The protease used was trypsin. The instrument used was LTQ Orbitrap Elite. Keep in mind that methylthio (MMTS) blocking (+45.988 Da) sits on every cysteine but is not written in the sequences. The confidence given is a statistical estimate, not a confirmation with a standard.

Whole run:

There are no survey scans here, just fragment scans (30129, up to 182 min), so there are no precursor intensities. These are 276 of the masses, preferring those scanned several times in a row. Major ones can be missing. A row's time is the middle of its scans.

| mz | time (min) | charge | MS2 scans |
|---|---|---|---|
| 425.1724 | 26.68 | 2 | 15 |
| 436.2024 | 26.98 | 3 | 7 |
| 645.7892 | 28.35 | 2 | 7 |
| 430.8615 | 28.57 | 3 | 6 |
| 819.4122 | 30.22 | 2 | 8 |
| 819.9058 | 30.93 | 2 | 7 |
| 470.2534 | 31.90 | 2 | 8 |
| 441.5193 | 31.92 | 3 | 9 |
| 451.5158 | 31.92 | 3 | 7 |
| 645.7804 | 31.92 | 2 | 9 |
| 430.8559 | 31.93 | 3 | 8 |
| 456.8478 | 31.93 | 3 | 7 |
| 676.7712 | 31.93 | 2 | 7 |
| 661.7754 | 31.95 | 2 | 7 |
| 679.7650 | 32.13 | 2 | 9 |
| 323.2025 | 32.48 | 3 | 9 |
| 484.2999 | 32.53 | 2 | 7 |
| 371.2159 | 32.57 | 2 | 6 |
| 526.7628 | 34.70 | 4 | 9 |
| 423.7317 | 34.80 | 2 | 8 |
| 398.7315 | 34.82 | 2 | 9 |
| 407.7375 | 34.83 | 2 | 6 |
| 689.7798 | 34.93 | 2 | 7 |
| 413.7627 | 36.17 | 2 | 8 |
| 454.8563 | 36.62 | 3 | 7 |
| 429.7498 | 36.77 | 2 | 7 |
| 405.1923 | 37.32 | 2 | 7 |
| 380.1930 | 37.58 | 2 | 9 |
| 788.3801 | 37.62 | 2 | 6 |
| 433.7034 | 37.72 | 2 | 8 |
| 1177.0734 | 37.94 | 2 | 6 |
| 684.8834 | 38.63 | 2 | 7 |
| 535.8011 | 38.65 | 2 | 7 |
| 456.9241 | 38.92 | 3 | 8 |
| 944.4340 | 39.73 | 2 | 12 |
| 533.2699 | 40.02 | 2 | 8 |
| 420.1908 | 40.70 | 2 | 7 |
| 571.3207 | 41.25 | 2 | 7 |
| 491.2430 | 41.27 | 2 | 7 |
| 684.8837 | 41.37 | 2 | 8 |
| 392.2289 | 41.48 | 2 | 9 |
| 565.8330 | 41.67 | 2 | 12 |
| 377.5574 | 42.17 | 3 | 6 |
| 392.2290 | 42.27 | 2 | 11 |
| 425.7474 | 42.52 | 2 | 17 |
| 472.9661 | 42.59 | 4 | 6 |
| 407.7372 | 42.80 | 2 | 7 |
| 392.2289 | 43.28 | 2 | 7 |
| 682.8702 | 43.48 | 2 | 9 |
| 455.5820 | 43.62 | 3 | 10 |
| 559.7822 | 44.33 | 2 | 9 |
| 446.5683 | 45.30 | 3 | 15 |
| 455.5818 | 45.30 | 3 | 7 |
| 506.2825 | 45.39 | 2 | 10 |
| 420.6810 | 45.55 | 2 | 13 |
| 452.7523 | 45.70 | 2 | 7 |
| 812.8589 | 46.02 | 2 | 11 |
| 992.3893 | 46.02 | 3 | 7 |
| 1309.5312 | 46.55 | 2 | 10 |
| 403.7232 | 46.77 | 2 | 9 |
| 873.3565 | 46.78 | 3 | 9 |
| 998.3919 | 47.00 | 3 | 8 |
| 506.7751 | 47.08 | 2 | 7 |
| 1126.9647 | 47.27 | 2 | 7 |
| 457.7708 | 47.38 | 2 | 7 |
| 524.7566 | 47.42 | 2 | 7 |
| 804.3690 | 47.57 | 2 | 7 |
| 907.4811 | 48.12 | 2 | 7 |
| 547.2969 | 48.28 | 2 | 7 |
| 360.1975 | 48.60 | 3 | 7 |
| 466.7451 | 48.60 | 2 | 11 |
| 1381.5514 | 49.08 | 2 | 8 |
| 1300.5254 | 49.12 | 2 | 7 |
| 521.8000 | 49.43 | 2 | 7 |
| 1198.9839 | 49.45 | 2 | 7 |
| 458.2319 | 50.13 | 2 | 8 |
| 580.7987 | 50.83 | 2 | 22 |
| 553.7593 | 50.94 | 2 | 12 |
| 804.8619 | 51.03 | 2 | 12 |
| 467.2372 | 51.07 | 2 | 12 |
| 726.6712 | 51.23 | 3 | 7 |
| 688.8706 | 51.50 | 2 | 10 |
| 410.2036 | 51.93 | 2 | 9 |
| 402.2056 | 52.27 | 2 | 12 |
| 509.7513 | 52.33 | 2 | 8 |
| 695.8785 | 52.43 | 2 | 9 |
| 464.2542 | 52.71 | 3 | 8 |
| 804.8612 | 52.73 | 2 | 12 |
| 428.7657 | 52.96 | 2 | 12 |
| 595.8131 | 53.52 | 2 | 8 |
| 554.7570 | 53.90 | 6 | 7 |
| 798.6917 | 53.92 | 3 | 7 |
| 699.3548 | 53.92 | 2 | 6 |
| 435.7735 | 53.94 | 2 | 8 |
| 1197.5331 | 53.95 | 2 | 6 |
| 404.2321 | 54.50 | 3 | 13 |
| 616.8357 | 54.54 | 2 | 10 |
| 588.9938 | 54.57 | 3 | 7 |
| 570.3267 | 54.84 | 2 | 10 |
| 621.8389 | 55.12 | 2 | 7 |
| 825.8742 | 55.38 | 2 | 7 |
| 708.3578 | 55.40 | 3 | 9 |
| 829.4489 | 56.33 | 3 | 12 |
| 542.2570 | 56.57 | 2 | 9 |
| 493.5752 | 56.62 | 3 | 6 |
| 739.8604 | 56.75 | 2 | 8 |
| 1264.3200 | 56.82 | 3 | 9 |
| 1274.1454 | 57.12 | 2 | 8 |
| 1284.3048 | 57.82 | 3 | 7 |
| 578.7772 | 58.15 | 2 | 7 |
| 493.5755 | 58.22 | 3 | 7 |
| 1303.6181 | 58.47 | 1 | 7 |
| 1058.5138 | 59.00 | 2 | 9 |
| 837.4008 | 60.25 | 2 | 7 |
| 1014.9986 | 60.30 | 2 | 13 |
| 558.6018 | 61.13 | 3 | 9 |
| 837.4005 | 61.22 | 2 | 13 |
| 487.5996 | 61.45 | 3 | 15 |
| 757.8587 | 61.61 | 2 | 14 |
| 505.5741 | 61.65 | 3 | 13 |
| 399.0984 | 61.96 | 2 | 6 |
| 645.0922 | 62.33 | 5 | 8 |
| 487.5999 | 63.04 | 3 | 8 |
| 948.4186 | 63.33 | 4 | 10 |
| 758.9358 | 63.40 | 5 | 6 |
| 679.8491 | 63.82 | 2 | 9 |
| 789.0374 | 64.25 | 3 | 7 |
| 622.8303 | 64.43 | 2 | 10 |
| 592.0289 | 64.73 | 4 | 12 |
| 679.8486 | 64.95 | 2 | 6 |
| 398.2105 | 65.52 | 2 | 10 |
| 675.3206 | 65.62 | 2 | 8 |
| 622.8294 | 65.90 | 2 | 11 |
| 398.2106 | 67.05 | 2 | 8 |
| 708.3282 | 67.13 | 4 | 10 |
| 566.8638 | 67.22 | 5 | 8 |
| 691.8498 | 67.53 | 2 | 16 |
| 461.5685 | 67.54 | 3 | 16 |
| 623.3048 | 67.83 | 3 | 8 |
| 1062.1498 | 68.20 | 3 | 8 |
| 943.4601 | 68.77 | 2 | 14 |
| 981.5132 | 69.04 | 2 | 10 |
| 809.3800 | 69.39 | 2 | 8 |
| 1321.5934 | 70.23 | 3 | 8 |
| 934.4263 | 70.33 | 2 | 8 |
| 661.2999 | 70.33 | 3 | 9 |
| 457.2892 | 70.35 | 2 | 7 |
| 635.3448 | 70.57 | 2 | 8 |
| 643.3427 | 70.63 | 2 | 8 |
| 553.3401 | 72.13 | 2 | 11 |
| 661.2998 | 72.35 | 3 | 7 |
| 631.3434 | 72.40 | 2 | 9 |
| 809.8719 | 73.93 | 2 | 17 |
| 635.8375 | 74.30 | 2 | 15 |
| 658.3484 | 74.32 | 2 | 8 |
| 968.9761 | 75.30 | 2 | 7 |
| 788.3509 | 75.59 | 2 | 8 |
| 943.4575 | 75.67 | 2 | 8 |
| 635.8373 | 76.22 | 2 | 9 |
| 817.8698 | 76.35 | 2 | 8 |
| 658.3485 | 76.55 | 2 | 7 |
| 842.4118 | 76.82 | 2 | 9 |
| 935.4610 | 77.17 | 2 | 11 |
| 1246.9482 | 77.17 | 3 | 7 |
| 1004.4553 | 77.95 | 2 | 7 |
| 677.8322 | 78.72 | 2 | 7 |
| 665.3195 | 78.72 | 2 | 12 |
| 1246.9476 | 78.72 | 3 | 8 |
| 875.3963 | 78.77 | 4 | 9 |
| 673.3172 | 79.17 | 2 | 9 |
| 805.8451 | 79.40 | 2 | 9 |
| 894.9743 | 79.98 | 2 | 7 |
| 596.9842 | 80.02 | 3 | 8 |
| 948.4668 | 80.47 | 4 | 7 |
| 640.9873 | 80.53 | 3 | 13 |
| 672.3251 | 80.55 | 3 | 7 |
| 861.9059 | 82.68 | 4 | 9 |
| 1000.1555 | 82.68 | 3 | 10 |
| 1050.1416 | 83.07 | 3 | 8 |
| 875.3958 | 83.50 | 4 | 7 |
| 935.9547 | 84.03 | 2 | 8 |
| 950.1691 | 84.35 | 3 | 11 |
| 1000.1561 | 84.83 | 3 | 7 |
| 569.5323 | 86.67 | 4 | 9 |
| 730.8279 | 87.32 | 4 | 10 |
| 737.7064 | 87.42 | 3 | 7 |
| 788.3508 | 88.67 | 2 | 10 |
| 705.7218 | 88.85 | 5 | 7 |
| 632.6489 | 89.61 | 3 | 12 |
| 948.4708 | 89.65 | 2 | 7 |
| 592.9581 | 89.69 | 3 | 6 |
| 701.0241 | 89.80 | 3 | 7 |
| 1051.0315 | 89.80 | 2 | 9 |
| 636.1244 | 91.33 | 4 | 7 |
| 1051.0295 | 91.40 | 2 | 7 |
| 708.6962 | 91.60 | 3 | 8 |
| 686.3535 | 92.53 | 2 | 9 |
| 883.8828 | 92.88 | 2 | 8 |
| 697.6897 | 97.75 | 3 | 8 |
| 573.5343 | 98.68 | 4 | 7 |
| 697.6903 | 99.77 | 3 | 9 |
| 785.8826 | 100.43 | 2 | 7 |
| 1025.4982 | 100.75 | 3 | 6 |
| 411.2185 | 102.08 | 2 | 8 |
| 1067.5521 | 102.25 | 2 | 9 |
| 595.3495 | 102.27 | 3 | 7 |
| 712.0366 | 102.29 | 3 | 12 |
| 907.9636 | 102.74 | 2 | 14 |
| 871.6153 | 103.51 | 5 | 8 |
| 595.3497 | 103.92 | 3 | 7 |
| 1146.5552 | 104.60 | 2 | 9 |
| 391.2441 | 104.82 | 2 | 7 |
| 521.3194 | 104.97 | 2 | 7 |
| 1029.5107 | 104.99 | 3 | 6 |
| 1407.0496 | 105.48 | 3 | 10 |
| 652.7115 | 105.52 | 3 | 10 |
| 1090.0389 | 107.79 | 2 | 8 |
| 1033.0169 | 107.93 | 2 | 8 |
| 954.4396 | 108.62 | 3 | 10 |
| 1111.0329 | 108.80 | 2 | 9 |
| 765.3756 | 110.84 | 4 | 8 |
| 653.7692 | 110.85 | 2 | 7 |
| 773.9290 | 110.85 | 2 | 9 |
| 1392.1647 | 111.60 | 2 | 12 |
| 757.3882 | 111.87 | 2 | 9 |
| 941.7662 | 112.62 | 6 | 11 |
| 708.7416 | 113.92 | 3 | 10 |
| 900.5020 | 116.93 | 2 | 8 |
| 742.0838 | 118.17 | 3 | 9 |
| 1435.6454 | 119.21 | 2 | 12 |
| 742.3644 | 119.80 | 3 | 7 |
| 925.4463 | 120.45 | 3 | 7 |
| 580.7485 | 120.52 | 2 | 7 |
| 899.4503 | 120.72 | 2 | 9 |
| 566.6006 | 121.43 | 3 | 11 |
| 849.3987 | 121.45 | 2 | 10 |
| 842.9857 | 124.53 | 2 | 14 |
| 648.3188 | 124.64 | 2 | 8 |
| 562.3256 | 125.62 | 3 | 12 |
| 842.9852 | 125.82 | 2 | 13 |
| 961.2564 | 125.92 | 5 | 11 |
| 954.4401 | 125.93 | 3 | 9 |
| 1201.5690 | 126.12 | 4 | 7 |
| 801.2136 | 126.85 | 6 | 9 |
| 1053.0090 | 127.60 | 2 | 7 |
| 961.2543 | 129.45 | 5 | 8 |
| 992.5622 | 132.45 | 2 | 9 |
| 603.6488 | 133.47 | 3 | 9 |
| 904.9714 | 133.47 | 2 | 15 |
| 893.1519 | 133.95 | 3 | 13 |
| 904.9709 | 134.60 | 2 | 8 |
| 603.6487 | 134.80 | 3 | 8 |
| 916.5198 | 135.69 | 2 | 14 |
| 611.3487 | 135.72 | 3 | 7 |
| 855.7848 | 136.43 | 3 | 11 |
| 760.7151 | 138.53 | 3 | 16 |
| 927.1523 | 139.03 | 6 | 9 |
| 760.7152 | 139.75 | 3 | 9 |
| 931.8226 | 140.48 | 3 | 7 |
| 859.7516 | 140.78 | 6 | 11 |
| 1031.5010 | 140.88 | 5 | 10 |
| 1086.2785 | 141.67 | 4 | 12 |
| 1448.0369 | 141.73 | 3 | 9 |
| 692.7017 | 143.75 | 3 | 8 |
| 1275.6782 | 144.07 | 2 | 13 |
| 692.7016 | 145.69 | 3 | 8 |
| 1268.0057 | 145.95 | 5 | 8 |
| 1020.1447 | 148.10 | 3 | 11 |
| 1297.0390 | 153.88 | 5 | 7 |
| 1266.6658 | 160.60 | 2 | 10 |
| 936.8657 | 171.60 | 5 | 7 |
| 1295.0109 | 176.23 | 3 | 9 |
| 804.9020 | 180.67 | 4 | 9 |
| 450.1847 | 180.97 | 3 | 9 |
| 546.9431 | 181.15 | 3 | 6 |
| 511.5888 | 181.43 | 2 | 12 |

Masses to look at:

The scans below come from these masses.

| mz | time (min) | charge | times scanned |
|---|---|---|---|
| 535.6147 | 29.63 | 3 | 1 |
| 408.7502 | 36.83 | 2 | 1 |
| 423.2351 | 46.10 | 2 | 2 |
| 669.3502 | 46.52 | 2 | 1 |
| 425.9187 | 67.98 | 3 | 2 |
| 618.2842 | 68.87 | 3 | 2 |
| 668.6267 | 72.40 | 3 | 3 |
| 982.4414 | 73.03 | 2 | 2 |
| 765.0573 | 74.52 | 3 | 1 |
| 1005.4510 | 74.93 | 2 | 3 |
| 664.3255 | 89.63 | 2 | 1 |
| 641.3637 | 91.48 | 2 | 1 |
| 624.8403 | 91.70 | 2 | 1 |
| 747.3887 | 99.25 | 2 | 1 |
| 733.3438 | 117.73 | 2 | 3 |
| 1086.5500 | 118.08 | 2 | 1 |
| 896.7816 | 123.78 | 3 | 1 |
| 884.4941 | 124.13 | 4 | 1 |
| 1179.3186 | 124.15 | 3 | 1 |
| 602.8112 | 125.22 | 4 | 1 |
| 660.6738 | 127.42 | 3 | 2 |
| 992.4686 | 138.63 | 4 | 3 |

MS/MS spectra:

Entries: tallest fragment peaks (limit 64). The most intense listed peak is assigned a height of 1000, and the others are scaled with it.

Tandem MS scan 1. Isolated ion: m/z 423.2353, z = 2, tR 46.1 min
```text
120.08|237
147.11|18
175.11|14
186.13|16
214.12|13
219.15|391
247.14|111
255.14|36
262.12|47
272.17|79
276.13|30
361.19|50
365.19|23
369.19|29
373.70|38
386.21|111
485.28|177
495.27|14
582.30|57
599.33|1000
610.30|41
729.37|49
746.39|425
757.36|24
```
Plausible peptides:
1. VFNVNPR, probability 99%
Annotation: imm. F 120.08; internal NV 214.12; a2 219.15; b2 247.14; y2-17 255.14; internal FN 262.12; y2 272.17; b3 361.19; y6-17(2+) 365.19; y3-17 369.19; y6(2+) 373.70; y3 386.21; y4 485.28; y5-17 582.30; y5 599.33; y6-17 729.37; y6 746.39

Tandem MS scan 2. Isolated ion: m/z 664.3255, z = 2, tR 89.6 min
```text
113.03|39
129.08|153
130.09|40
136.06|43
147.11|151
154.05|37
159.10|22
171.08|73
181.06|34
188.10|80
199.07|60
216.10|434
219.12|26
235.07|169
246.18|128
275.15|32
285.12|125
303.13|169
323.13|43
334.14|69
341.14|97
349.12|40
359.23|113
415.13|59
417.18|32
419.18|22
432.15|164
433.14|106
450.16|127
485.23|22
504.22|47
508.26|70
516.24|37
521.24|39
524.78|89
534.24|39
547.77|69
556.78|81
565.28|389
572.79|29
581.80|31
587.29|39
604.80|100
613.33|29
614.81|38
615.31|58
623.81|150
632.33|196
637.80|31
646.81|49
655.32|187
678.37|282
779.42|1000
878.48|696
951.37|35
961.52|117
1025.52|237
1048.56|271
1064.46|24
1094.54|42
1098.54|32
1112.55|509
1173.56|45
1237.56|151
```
Plausible peptides:
1. TNSM[Oxidation]VTLGCLVK, probability 99%
Annotation: y1-17 130.09; y1 147.11; a2 188.10; b2-17 199.07; b2 216.10; internal SM[Oxidation] 235.07; y2 246.18; b3-18 285.12; b3 303.13; internal SM[Oxidation]V 334.14; internal NSM[Oxidation] 349.12; internal GCLV 419.18; b4-18 432.15; b4-17 433.14; b4 450.16; b5-64 485.23; y4 508.26; y10-64(2+) 524.78; y10-18(2+) 547.77; y10(2+) 556.78; y5 565.28; y11-18(2+) 604.80; precursor-64(2+) 632.33; precursor-18(2+) 655.32; y6 678.37; y7 779.42; y8 878.48; b9-18 951.37; y9-64 961.52; y9 1025.52; y10-64 1048.56; b10-18 1064.46; y10-18 1094.54; y10 1112.55

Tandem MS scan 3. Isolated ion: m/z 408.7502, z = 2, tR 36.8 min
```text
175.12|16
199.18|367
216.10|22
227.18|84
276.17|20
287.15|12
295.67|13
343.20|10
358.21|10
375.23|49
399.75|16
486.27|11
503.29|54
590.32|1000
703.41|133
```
Plausible peptides:
1. LISQVTR, probability 99%
Annotation: y1 175.12; a2 199.18; internal SQ 216.10; b2 227.18; y2 276.17; y5-17(2+) 287.15; y5(2+) 295.67; y6-18(2+) 343.20; y3-17 358.21; y3 375.23; precursor-18(2+) 399.75; y4-17 486.27; y4 503.29; y5 590.32; y6 703.41

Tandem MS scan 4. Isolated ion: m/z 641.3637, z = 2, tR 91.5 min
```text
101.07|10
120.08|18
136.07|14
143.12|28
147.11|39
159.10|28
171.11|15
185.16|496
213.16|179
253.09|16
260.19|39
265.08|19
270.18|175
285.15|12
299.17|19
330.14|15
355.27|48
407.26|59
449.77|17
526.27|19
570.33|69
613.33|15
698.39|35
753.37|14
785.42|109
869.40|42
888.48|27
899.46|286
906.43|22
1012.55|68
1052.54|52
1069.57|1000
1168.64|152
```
Plausible peptides:
1. IVGLNSQYFLK, probability 99%
Annotation: imm. Q 101.07; imm. F 120.08; imm. Y 136.07; internal GL-28 143.12; y1 147.11; internal GL 171.11; a2 185.16; b2 213.16; y2 260.19; b3 270.18; internal GLN 285.15; internal NSQ 330.14; y3 407.26; y4 570.33; y5 698.39; y6 785.42; y7 899.46; y8 1012.55; y9-17 1052.54; y9 1069.57; y10 1168.64

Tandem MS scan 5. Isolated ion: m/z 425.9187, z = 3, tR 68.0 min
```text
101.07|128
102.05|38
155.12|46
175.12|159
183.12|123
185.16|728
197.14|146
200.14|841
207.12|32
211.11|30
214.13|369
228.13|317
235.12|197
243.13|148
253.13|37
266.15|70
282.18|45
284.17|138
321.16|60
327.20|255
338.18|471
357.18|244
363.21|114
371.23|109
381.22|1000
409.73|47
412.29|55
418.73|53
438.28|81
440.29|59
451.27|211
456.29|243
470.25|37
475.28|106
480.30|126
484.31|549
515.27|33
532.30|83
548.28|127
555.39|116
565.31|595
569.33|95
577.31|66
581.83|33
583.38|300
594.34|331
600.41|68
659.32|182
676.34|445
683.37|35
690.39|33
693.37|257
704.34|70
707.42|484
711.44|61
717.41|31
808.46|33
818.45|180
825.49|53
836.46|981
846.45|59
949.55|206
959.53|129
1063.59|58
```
Plausible peptides:
1. IVNIEINVPHK, probability 99%
Annotation: a2 185.16; internal NI-28 200.14; internal PH-28 207.12; internal NI 228.13; internal PH 235.12; y2 284.17; b3 327.20; internal NIE 357.18; y3-18 363.21; y3 381.22; y7-18(2+) 409.73; a4 412.29; y7(2+) 418.73; b4 440.29; y8(2+) 475.28; y4 480.30; y9(2+) 532.30; b5 569.33; y5-17 577.31; y10(2+) 581.83; y5 594.34; y6-17 690.39; y6 707.42; y7-18 818.45; y7 836.46; y8 949.55; y9 1063.59

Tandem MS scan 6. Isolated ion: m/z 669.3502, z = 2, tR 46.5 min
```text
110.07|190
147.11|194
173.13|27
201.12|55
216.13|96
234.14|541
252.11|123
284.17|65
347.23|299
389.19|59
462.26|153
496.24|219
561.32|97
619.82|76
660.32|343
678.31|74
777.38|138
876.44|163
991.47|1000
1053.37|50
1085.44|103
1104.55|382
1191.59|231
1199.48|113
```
Plausible peptides: no confident match

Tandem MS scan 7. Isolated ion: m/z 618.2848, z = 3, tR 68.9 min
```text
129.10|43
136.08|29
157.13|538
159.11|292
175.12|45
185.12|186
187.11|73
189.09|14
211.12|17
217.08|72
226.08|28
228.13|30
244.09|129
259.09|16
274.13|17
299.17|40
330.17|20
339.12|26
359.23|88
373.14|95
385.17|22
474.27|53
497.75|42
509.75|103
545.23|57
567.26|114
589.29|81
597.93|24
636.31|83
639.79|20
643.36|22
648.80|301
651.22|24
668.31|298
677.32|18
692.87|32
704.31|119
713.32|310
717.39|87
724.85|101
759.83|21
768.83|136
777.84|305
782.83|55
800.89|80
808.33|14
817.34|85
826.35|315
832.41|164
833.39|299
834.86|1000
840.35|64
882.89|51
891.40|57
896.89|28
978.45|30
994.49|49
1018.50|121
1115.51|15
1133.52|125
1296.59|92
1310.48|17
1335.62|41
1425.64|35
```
Plausible peptides: unknown

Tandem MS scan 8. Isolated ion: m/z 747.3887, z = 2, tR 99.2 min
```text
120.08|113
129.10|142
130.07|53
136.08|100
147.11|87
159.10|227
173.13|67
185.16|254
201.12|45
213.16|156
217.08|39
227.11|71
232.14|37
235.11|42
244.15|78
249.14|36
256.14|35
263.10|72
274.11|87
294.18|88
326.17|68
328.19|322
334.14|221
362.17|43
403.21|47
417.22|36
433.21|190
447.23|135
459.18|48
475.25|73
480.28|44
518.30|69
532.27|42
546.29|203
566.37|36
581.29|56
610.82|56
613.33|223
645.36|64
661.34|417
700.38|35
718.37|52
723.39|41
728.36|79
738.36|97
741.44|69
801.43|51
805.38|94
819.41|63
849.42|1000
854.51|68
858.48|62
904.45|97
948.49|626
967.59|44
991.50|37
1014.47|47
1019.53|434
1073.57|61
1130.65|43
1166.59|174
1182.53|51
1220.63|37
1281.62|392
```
Plausible peptides:
1. LVDFAVTSPFGQGR, probability 99%
Annotation: imm. F 120.08; a2 185.16; b2 213.16; y2 232.14; internal DF-28 235.11; internal DF 263.10; b3 328.19; internal DFA 334.14; internal VDF 362.17; y4 417.22; internal VDFA 433.21; b4 475.25; a5 518.30; b5 546.29; b6 645.36; y6 661.34; y8 849.42; y9 948.49; y10 1019.53; y11 1166.59; y12 1281.62

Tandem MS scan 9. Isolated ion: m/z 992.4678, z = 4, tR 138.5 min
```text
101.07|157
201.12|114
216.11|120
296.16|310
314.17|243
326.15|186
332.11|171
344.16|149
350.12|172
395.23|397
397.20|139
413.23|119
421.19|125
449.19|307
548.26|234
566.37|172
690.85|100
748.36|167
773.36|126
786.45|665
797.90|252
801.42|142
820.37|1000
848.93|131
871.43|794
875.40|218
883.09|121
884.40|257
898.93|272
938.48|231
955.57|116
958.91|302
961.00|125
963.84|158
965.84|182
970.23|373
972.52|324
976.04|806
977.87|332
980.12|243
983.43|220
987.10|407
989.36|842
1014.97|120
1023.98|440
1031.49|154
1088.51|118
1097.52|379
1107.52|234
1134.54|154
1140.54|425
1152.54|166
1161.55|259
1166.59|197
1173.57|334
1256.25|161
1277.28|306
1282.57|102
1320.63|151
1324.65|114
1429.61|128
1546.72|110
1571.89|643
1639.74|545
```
Plausible peptides:
1. VTCVVVDISKDDPEVQFSW[Dioxidation]FVDDVEVHTAQTQPR, probability 85%
Annotation: imm. Q 101.07; b2 201.12; internal VVD 314.17; b3-18 332.11; b3 350.12; a4 421.19; b4 449.19; b5 548.26; y12(2+) 690.85; y13(2+) 748.36; y14(2+) 797.90; y7 801.42; y15(2+) 871.43; y22(3+) 883.09; y8 938.48; y17-18(2+) 1014.97; y17(2+) 1023.98; y26(3+) 1031.49; y18-18(2+) 1088.51; y18(2+) 1097.52; y28(3+) 1107.52; y29(3+) 1140.54; y19-18(2+) 1152.54; y19(2+) 1161.55; y10 1166.59; y30(3+) 1173.57; y32(3+) 1256.25; b12 1320.63; b14 1546.72

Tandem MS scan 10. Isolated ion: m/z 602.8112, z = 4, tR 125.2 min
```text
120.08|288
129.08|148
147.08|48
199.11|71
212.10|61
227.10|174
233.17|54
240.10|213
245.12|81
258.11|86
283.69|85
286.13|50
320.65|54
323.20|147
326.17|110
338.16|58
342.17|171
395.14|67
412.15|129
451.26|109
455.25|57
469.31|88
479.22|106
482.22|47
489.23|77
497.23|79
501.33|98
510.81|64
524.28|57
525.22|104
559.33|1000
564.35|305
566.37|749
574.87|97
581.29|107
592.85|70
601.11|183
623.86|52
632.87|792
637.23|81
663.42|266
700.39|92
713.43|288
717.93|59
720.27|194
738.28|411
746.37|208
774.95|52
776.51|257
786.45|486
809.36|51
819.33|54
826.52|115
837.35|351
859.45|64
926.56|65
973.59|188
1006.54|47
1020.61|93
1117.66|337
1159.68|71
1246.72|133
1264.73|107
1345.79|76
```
Plausible peptides:
1. KPCICTVPEVSSVFIFPPKPK, probability 99%
Annotation: imm. F 120.08; y5(2+) 283.69; internal VPE 326.17; y4 469.31; y5 566.37; y11(2+) 623.86; b5 637.23; y6 713.43; b6-18 720.27; b6 738.28; y14(2+) 786.45; a7 809.36; b7-18 819.33; y7 826.52; b7 837.35; y8 973.59; y10 1159.68; y11 1246.72; y12 1345.79

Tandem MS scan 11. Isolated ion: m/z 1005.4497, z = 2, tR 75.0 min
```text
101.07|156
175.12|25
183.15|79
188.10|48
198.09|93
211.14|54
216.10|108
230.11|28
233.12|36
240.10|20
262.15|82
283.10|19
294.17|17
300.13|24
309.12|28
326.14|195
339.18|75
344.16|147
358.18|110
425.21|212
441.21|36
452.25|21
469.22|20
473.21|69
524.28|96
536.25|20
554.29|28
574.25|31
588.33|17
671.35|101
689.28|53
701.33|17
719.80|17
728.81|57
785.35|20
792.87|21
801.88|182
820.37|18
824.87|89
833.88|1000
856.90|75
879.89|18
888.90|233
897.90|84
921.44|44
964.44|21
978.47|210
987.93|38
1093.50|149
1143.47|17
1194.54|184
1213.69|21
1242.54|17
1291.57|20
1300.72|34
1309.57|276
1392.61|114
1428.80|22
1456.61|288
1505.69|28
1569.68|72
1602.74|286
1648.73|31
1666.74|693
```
Plausible peptides:
1. NTQPIM[Oxidation]DTDGSYFVYS[Formyl]K, probability 90%
Annotation: imm. Q 101.07; a2 188.10; b2-18 198.09; b2 216.10; b3-18 326.14; b3 344.16; y3 425.21; b4 441.21; y4 524.28; b5 554.29; y5 671.35; b6 701.33; y12-18(2+) 719.80; y12(2+) 728.81; y13(2+) 785.35; y14-64(2+) 801.88; y14-18(2+) 824.87; y14(2+) 833.88; y15-18(2+) 888.90; y15(2+) 897.90; y7 921.44; y8 978.47; y9 1093.50; y10 1194.54; y11-18 1291.57; y11 1309.57; y12-64 1392.61; y12 1456.61; y13-64 1505.69; y13 1569.68; y14-64 1602.74; y14-18 1648.73; y14 1666.74

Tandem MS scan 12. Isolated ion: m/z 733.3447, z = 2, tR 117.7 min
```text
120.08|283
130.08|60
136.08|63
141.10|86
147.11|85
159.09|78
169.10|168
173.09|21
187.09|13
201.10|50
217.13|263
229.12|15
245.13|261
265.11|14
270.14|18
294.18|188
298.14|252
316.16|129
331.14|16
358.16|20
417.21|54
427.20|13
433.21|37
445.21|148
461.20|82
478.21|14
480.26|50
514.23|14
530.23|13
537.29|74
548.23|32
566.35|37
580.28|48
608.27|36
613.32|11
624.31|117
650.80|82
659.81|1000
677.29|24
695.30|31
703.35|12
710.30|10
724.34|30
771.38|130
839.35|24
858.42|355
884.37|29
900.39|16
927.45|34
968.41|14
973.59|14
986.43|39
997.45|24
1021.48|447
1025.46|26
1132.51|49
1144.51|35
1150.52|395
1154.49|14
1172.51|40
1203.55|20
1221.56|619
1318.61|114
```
Plausible peptides:
1. FPSEYAFSGWFK, probability 99%
Annotation: imm. F 120.08; imm. Y 136.08; y1 147.11; imm. W 159.09; a2 217.13; b2 245.13; y2 294.18; internal SGW 331.14; a4 433.21; b4 461.20; internal FSGW 478.21; y3 480.26; y4 537.29; internal PSEYA 548.23; y5 624.31; y11-18(2+) 650.80; y11(2+) 659.81; b6-18 677.29; b6 695.30; precursor-18(2+) 724.34; y6 771.38; b9-18 968.41; b9 986.43; a10 1144.51; b10-18 1154.49; b10 1172.51; y10-18 1203.55; y10 1221.56; y11 1318.61

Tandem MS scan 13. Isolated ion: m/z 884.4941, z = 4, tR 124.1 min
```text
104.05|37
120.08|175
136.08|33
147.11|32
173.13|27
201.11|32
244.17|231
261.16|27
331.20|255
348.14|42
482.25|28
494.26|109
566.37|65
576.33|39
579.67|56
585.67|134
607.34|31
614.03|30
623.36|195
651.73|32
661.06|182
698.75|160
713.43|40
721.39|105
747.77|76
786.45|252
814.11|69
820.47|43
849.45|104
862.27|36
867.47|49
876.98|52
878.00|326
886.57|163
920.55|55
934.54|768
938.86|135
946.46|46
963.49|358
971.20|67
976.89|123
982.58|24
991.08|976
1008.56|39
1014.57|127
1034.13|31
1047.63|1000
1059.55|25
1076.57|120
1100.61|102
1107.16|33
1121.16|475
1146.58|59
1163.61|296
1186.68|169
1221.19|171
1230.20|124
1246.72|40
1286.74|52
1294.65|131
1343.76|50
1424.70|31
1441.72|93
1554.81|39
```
Plausible peptides:
1. VSEALKKFRPQLQTQLILFMSLNQNIYSPK, probability 99%
Annotation: imm. M 104.05; imm. F 120.08; imm. Y 136.08; y1 147.11; y2 244.17; internal LF 261.16; y3 331.20; y8(2+) 482.25; y4 494.26; b15(3+) 585.67; y5 607.34; b16(3+) 623.36; b17(3+) 661.06; b18(3+) 698.75; y6 721.39; b19(3+) 747.77; b21(3+) 820.47; y7 849.45; b15(2+) 878.00; b16(2+) 934.54; b24(3+) 938.86; y8-17 946.46; y8 963.49; b17-17(2+) 982.58; b17(2+) 991.08; b26(3+) 1014.57; b18(2+) 1047.63; y9-17 1059.55; y9 1076.57; b19(2+) 1121.16; y10-17 1146.58; y10 1163.61; b20(2+) 1186.68; b21-18(2+) 1221.19; b21(2+) 1230.20; b22(2+) 1286.74; y11 1294.65; b23(2+) 1343.76; y12-17 1424.70; y12 1441.72; y13 1554.81

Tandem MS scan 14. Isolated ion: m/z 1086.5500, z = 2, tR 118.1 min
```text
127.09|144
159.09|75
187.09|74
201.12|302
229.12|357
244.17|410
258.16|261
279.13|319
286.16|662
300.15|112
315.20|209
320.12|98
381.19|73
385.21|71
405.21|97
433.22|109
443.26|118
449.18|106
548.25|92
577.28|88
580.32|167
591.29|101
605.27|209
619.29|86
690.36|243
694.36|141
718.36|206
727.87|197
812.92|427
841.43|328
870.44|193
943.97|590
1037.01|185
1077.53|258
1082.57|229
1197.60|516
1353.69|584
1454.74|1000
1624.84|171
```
Plausible peptides:
1. VWFDGITGVDQIFNHQAPK, probability 99%
Annotation: imm. W 159.09; y2 244.17; a2 258.16; b2 286.16; internal FDG 320.12; y4 443.26; internal WFD 449.18; b4 548.25; a5 577.28; y5 580.32; b5 605.27; a6 690.36; y6 694.36; b6 718.36; y13(2+) 727.87; y15(2+) 812.92; y7 841.43; y16(2+) 870.44; y17(2+) 943.97; y18(2+) 1037.01; y9 1082.57; y10 1197.60; y12 1353.69; y13 1454.74; y15 1624.84

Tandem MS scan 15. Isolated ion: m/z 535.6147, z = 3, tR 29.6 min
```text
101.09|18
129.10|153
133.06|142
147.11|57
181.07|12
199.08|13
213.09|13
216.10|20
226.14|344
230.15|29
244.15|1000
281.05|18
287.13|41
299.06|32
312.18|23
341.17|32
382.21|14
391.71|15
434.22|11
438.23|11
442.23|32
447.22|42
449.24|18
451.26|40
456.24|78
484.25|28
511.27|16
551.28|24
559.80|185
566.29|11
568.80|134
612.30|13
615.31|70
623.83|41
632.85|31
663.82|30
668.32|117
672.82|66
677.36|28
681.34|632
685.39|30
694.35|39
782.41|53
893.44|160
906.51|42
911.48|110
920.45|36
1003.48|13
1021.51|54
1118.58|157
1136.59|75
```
Plausible peptides:
1. DQPKPQPETKPDPK, probability 98%
Annotation: y1 147.11; internal PD 213.09; a2 216.10; internal TK 230.15; y4-18 438.23; internal TKPD 442.23; y4 456.24; y9-18(2+) 511.27; y10-18(2+) 559.80; b5 566.29; y10(2+) 568.80; b11-17(2+) 615.31; b11(2+) 623.83; y11(2+) 632.85; internal PETKPD 668.32; b12-17(2+) 672.82; internal PKPQPE 677.36; b12(2+) 681.34; y6 685.39; b6 694.35; y8 911.48; b8 920.45; b9-18 1003.48; y10-18 1118.58; y10 1136.59

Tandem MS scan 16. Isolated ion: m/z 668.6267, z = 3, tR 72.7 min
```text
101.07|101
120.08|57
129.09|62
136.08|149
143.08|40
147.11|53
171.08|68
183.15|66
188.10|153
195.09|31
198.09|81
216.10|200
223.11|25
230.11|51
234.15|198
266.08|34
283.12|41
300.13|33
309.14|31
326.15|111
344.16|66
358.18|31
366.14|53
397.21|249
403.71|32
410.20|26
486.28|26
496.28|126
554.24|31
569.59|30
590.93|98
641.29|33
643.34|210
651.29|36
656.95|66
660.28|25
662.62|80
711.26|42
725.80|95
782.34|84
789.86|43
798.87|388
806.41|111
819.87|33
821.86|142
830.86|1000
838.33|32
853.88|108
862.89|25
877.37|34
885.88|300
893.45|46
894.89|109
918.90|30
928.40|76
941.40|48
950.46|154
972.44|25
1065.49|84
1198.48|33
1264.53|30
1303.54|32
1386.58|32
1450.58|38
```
Compared with scan 11, this peptide measures about 6.03 Da lighter. Shared peaks include scan 11's b3. Shifted by that mass, divided by the ion's charge: scan 11's y11 to 1303.54, y12 to 1450.58, y12(2+) to 725.80, y13(2+) to 782.34, y14(2+) to 830.86.
Plausible peptides:
1. NTQPIM[Oxidation]DTDGSYFVYSK with a sodium ion in place of a proton (+21.982 Da); the site is not settled, probability 90%
Annotation: imm. Q 101.07; imm. F 120.08; imm. Y 136.08; y1 147.11; a2 188.10; b2-18 198.09; internal TQ 230.11; y2 234.15; b3-18 326.15; b3 344.16; internal PIM[Oxidation] 358.18; y3 397.21; y6(2+) 403.71; y4 496.28; y14(3+) 554.24; y5 643.34; precursor-18(3+) 662.62; internal PIM[Oxidation]D[Cation:Na]TD 711.26; y12(2+) 725.80; y13(2+) 782.34; y14-64(2+) 798.87; y6 806.41; y14-18(2+) 821.86; y14(2+) 830.86; b7 838.33; y15-64(2+) 862.89; y15-18(2+) 885.88; y7 893.45; y15(2+) 894.89; y8 950.46; y9 1065.49; b11 1198.48; y11 1303.54; y12-64 1386.58; y12 1450.58

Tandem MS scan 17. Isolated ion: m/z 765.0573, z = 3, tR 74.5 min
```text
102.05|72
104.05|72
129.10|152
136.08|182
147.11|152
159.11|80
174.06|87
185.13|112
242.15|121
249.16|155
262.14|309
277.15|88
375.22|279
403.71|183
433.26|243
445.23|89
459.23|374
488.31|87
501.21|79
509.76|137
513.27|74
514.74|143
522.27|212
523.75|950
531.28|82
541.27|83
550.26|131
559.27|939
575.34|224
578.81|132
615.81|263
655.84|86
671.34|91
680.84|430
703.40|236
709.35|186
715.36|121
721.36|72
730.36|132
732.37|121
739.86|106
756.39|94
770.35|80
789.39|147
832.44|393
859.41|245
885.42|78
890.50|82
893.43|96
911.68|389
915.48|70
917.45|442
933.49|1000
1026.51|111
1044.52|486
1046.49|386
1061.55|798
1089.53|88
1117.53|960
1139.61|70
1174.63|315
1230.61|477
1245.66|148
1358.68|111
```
Plausible peptides:
1. YIRPSDGQEALQTEQSIIDK at M+2, probability 99%
Annotation: imm. E 102.05; internal AL 185.13; internal LQ 242.15; a2 249.16; y2 262.14; b2 277.15; y3 375.22; b3 433.26; b8(2+) 459.23; y4 488.31; b9-18(2+) 514.74; y9-18(2+) 522.27; b9(2+) 523.75; y9(2+) 531.28; b10-18(2+) 550.26; b10(2+) 559.27; y5 575.34; y10-18(2+) 578.81; b11(2+) 615.81; y6 703.40; b13-18(2+) 721.36; b13(2+) 730.36; b6 732.37; b7 789.39; y7 832.44; b16-18(2+) 893.43; y8-18 915.48; b8 917.45; y8 933.49; y9-17 1044.52; b9 1046.49; y9 1061.55; a10 1089.53; b10 1117.53; y10 1174.63; b11 1230.61; y11 1245.66

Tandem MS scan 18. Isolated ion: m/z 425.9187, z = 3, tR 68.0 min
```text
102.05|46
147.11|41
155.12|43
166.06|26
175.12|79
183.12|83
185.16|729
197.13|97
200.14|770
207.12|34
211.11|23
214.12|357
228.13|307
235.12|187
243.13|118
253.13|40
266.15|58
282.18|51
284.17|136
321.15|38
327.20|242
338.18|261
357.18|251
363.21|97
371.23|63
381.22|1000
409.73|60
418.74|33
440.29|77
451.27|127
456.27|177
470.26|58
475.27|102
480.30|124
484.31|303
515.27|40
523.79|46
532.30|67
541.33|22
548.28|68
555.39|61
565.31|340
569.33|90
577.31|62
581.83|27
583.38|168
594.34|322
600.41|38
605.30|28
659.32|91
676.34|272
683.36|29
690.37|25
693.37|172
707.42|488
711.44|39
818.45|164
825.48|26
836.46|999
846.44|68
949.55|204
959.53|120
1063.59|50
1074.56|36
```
Same precursor as scan 5 and at about the same time. Shared peaks include scan 5's y6, y7, y7(2+), y8, y8(2+), y9, y9(2+) and y10(2+).
Plausible peptides:
1. IVNIEINVPHK, probability 99%
Annotation: y1 147.11; a2 185.16; internal VP 197.13; internal NI-28 200.14; internal PH-28 207.12; internal NI 228.13; internal PH 235.12; y2 284.17; b3 327.20; internal NIE 357.18; y3-18 363.21; y3 381.22; y7-18(2+) 409.73; y7(2+) 418.74; b4 440.29; y8(2+) 475.27; y4 480.30; y9-17(2+) 523.79; y9(2+) 532.30; a5 541.33; b5 569.33; y5-17 577.31; y10(2+) 581.83; y5 594.34; y6 707.42; y7-18 818.45; y7 836.46; y8 949.55; y9 1063.59

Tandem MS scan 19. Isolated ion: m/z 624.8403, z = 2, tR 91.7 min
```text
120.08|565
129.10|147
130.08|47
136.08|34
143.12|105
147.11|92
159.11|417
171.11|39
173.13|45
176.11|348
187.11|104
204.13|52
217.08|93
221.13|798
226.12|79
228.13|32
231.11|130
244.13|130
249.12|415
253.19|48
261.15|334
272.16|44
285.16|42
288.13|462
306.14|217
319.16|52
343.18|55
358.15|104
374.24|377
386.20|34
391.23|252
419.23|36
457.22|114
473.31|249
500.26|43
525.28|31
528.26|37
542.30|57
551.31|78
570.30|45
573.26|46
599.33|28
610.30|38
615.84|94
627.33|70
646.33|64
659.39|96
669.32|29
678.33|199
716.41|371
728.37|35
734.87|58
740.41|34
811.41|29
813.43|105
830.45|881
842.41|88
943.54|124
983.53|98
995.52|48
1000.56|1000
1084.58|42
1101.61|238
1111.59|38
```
Plausible peptides:
1. FTGINGWVLNK, probability 99%
Annotation: imm. F 120.08; y1-18 129.10; y1 147.11; a2 221.13; internal IN 228.13; b2-18 231.11; y2-17 244.13; b2 249.12; y2 261.15; internal TGI 272.16; internal GIN 285.16; b3-18 288.13; b3 306.14; internal NGW 358.15; y3 374.24; internal TGIN 386.20; a4 391.23; b4 419.23; internal NGWV 457.22; y4 473.31; y10-18(2+) 542.30; y10(2+) 551.31; b6-17 573.26; precursor-18(2+) 615.84; y5 659.39; y6 716.41; y7-17 813.43; y7 830.45; y8 943.54; y9-17 983.53; y9 1000.56; y10-17 1084.58; y10 1101.61

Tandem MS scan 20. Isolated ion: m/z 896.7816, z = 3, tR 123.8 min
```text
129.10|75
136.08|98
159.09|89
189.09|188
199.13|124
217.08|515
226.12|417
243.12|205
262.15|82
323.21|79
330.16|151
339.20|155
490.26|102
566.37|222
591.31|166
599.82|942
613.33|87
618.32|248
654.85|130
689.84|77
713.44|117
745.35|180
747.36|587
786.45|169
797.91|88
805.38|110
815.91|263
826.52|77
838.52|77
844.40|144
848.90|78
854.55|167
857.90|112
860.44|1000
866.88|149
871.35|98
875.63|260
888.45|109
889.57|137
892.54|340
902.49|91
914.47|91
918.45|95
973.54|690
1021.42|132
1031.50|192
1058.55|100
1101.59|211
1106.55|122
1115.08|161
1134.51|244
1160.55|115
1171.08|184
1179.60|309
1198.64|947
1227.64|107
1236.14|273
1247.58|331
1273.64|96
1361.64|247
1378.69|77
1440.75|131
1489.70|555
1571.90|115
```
Plausible peptides:
1. SEIEDYFHLINQPQIIEQEVSR at M+1, probability 99%
Annotation: imm. Y 136.08; a2 189.09; b2 217.08; internal QP 226.12; y2 262.15; b3 330.16; internal PQI 339.20; y4 490.26; y10-17(2+) 591.31; y10(2+) 599.82; y5 618.32; y11-18(2+) 654.85; b12(2+) 745.35; y6 747.36; b14-18(2+) 848.90; b14(2+) 857.90; y7 860.44; y15(2+) 902.49; b15(2+) 914.47; y8 973.54; b8 1021.42; y9 1101.59; y18-17(2+) 1106.55; y18(2+) 1115.08; b9 1134.51; y19-17(2+) 1171.08; y19(2+) 1179.60; y10 1198.64; y20-17(2+) 1227.64; y20(2+) 1236.14; b10 1247.58; b11 1361.64; y12 1440.75; b12 1489.70

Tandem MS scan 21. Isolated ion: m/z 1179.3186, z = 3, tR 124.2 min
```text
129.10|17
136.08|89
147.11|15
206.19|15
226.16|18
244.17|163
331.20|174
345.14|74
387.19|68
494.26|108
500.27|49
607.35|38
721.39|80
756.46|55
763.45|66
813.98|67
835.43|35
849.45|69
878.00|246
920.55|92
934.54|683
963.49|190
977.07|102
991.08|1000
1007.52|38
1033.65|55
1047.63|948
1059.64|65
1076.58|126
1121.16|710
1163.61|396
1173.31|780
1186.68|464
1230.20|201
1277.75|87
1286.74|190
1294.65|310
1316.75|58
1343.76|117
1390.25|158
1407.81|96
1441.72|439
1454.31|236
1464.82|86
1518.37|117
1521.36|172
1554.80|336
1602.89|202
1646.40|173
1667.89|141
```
Plausible peptides:
1. VSEALKKFRPQLQTQLILFMSLNQNIYSPK at M+1, probability 99%
Annotation: y1-18 129.10; imm. Y 136.08; y1 147.11; y2-18 226.16; y2 244.17; y3 331.20; b4 387.19; y4 494.26; b5 500.27; y5 607.35; y6 721.39; b7 756.46; b13(2+) 763.45; b14(2+) 813.98; y7 849.45; b15(2+) 878.00; b16(2+) 934.54; y8 963.49; b17(2+) 991.08; b18(2+) 1047.63; b9 1059.64; y9 1076.58; b19(2+) 1121.16; y10 1163.61; precursor-17(3+) 1173.31; b20(2+) 1186.68; b21(2+) 1230.20; b22-18(2+) 1277.75; b22(2+) 1286.74; y11 1294.65; b23(2+) 1343.76; y23(2+) 1390.25; b24(2+) 1407.81; y12 1441.72; y24(2+) 1454.31; b25(2+) 1464.82; y25(2+) 1518.37; b26(2+) 1521.36; y13 1554.80; b27(2+) 1602.89; b28(2+) 1646.40; y14 1667.89

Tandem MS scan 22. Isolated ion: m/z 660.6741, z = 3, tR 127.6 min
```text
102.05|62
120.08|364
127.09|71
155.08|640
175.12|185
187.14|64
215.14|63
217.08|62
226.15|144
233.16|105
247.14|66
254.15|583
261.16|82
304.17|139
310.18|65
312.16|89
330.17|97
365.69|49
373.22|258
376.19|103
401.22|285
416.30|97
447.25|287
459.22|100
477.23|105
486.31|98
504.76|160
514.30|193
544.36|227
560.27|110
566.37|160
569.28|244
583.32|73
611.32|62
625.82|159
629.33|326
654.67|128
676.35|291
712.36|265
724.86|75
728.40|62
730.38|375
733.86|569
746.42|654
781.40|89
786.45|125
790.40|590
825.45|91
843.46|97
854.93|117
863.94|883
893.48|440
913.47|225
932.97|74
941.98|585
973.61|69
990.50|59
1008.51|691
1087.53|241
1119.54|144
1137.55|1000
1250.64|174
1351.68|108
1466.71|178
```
Plausible peptides:
1. PGVFLDTIEDFSDQLKR, probability 99%
Annotation: imm. E 102.05; imm. F 120.08; a2 127.09; b2 155.08; y1 175.12; internal FL-28 233.16; internal VF 247.14; b3 254.15; internal FL 261.16; internal GVF 304.17; internal LDT-18 312.16; internal LDT 330.17; internal FLD 376.19; b4 401.22; y3 416.30; y7(2+) 447.25; internal FLDT 477.23; a5 486.31; y8(2+) 504.76; b5 514.30; y4 544.36; y9-18(2+) 560.27; y9(2+) 569.28; b6-18 611.32; y10(2+) 625.82; b6 629.33; precursor-18(3+) 654.67; y11(2+) 676.35; b7-18 712.36; y12-18(2+) 724.86; y6-18 728.40; b7 730.38; y12(2+) 733.86; y6 746.42; y13-18(2+) 781.40; y13(2+) 790.40; b8-18 825.45; b8 843.46; y14-18(2+) 854.93; y14(2+) 863.94; y7 893.48; y15(2+) 913.47; y16-18(2+) 932.97; y16(2+) 941.98; y8-18 990.50; y8 1008.51; b10 1087.53; y9-18 1119.54; y9 1137.55; y10 1250.64; y11 1351.68; y12 1466.71

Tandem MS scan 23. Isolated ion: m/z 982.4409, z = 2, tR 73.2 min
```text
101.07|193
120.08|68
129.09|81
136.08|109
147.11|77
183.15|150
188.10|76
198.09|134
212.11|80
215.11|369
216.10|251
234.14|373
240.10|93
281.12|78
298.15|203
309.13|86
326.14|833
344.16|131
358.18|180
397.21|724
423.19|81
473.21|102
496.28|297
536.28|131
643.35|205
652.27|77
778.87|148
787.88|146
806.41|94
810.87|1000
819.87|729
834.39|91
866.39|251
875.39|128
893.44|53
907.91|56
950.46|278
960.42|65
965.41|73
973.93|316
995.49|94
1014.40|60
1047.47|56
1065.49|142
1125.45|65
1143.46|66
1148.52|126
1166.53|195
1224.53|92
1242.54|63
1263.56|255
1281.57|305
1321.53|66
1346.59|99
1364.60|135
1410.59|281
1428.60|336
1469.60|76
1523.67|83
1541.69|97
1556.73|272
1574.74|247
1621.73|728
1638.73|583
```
Compared with scan 16, the neutral mass is about 39.99 Da lighter. Recurring here: that scan's y2, y3, y4, y5, y6, y7, y8 and y9.
Plausible peptides:
1. NT[Dehydrated]QPIM[Oxidation]DTDGSYFVYSK, probability 75%
Annotation: imm. Q 101.07; imm. F 120.08; imm. Y 136.08; y1 147.11; b2 198.09; y2 234.14; a3 298.15; b3 326.14; internal PIM[Oxidation] 358.18; y3 397.21; b4 423.19; internal PIM[Oxidation]D 473.21; y4 496.28; b5 536.28; y5 643.35; y14-64(2+) 787.88; y6 806.41; y14-18(2+) 810.87; y14(2+) 819.87; y15-17(2+) 875.39; y7 893.44; y8 950.46; precursor-17(2+) 973.93; b9 1014.40; y9-18 1047.47; y9 1065.49; y10-18 1148.52; y10 1166.53; y11-18 1263.56; y11 1281.57; b12 1321.53; y12-64 1364.60; y12-18 1410.59; y12 1428.60; y13-18 1523.67; y13 1541.69; y14-64 1574.74; y14 1638.73

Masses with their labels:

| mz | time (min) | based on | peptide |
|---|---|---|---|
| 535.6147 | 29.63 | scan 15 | DQPKPQPETKPDPK |
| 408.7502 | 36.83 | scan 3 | LISQVTR |
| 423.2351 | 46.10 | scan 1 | VFNVNPR |
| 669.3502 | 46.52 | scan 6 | unknown |
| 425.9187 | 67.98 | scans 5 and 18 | IVNIEINVPHK |
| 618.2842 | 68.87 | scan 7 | unknown |
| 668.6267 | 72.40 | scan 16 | NTQPIM[Oxidation]DTDGSYFVYSK + a sodium ion in place of a proton (+21.982 Da) (site open) |
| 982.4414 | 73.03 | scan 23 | NT[Dehydrated]QPIM[Oxidation]DTDGSYFVYSK (uncertain) |
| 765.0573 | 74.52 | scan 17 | YIRPSDGQEALQTEQSIIDK at M+2 |
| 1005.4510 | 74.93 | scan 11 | NTQPIM[Oxidation]DTDGSYFVYS[Formyl]K |
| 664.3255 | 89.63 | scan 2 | TNSM[Oxidation]VTLGCLVK |
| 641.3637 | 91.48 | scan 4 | IVGLNSQYFLK |
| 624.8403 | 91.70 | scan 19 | FTGINGWVLNK |
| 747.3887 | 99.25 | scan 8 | LVDFAVTSPFGQGR |
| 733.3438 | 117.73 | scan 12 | FPSEYAFSGWFK |
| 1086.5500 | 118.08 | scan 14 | VWFDGITGVDQIFNHQAPK |
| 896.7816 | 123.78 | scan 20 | SEIEDYFHLINQPQIIEQEVSR at M+1 |
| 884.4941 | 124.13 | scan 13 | VSEALKKFRPQLQTQLILFMSLNQNIYSPK |
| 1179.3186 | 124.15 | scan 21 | VSEALKKFRPQLQTQLILFMSLNQNIYSPK at M+1 |
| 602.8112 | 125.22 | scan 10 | KPCICTVPEVSSVFIFPPKPK |
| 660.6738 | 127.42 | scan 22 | PGVFLDTIEDFSDQLKR |
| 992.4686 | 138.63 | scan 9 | VTCVVVDISKDDPEVQFSW[Dioxidation]FVDDVEVHTAQTQPR |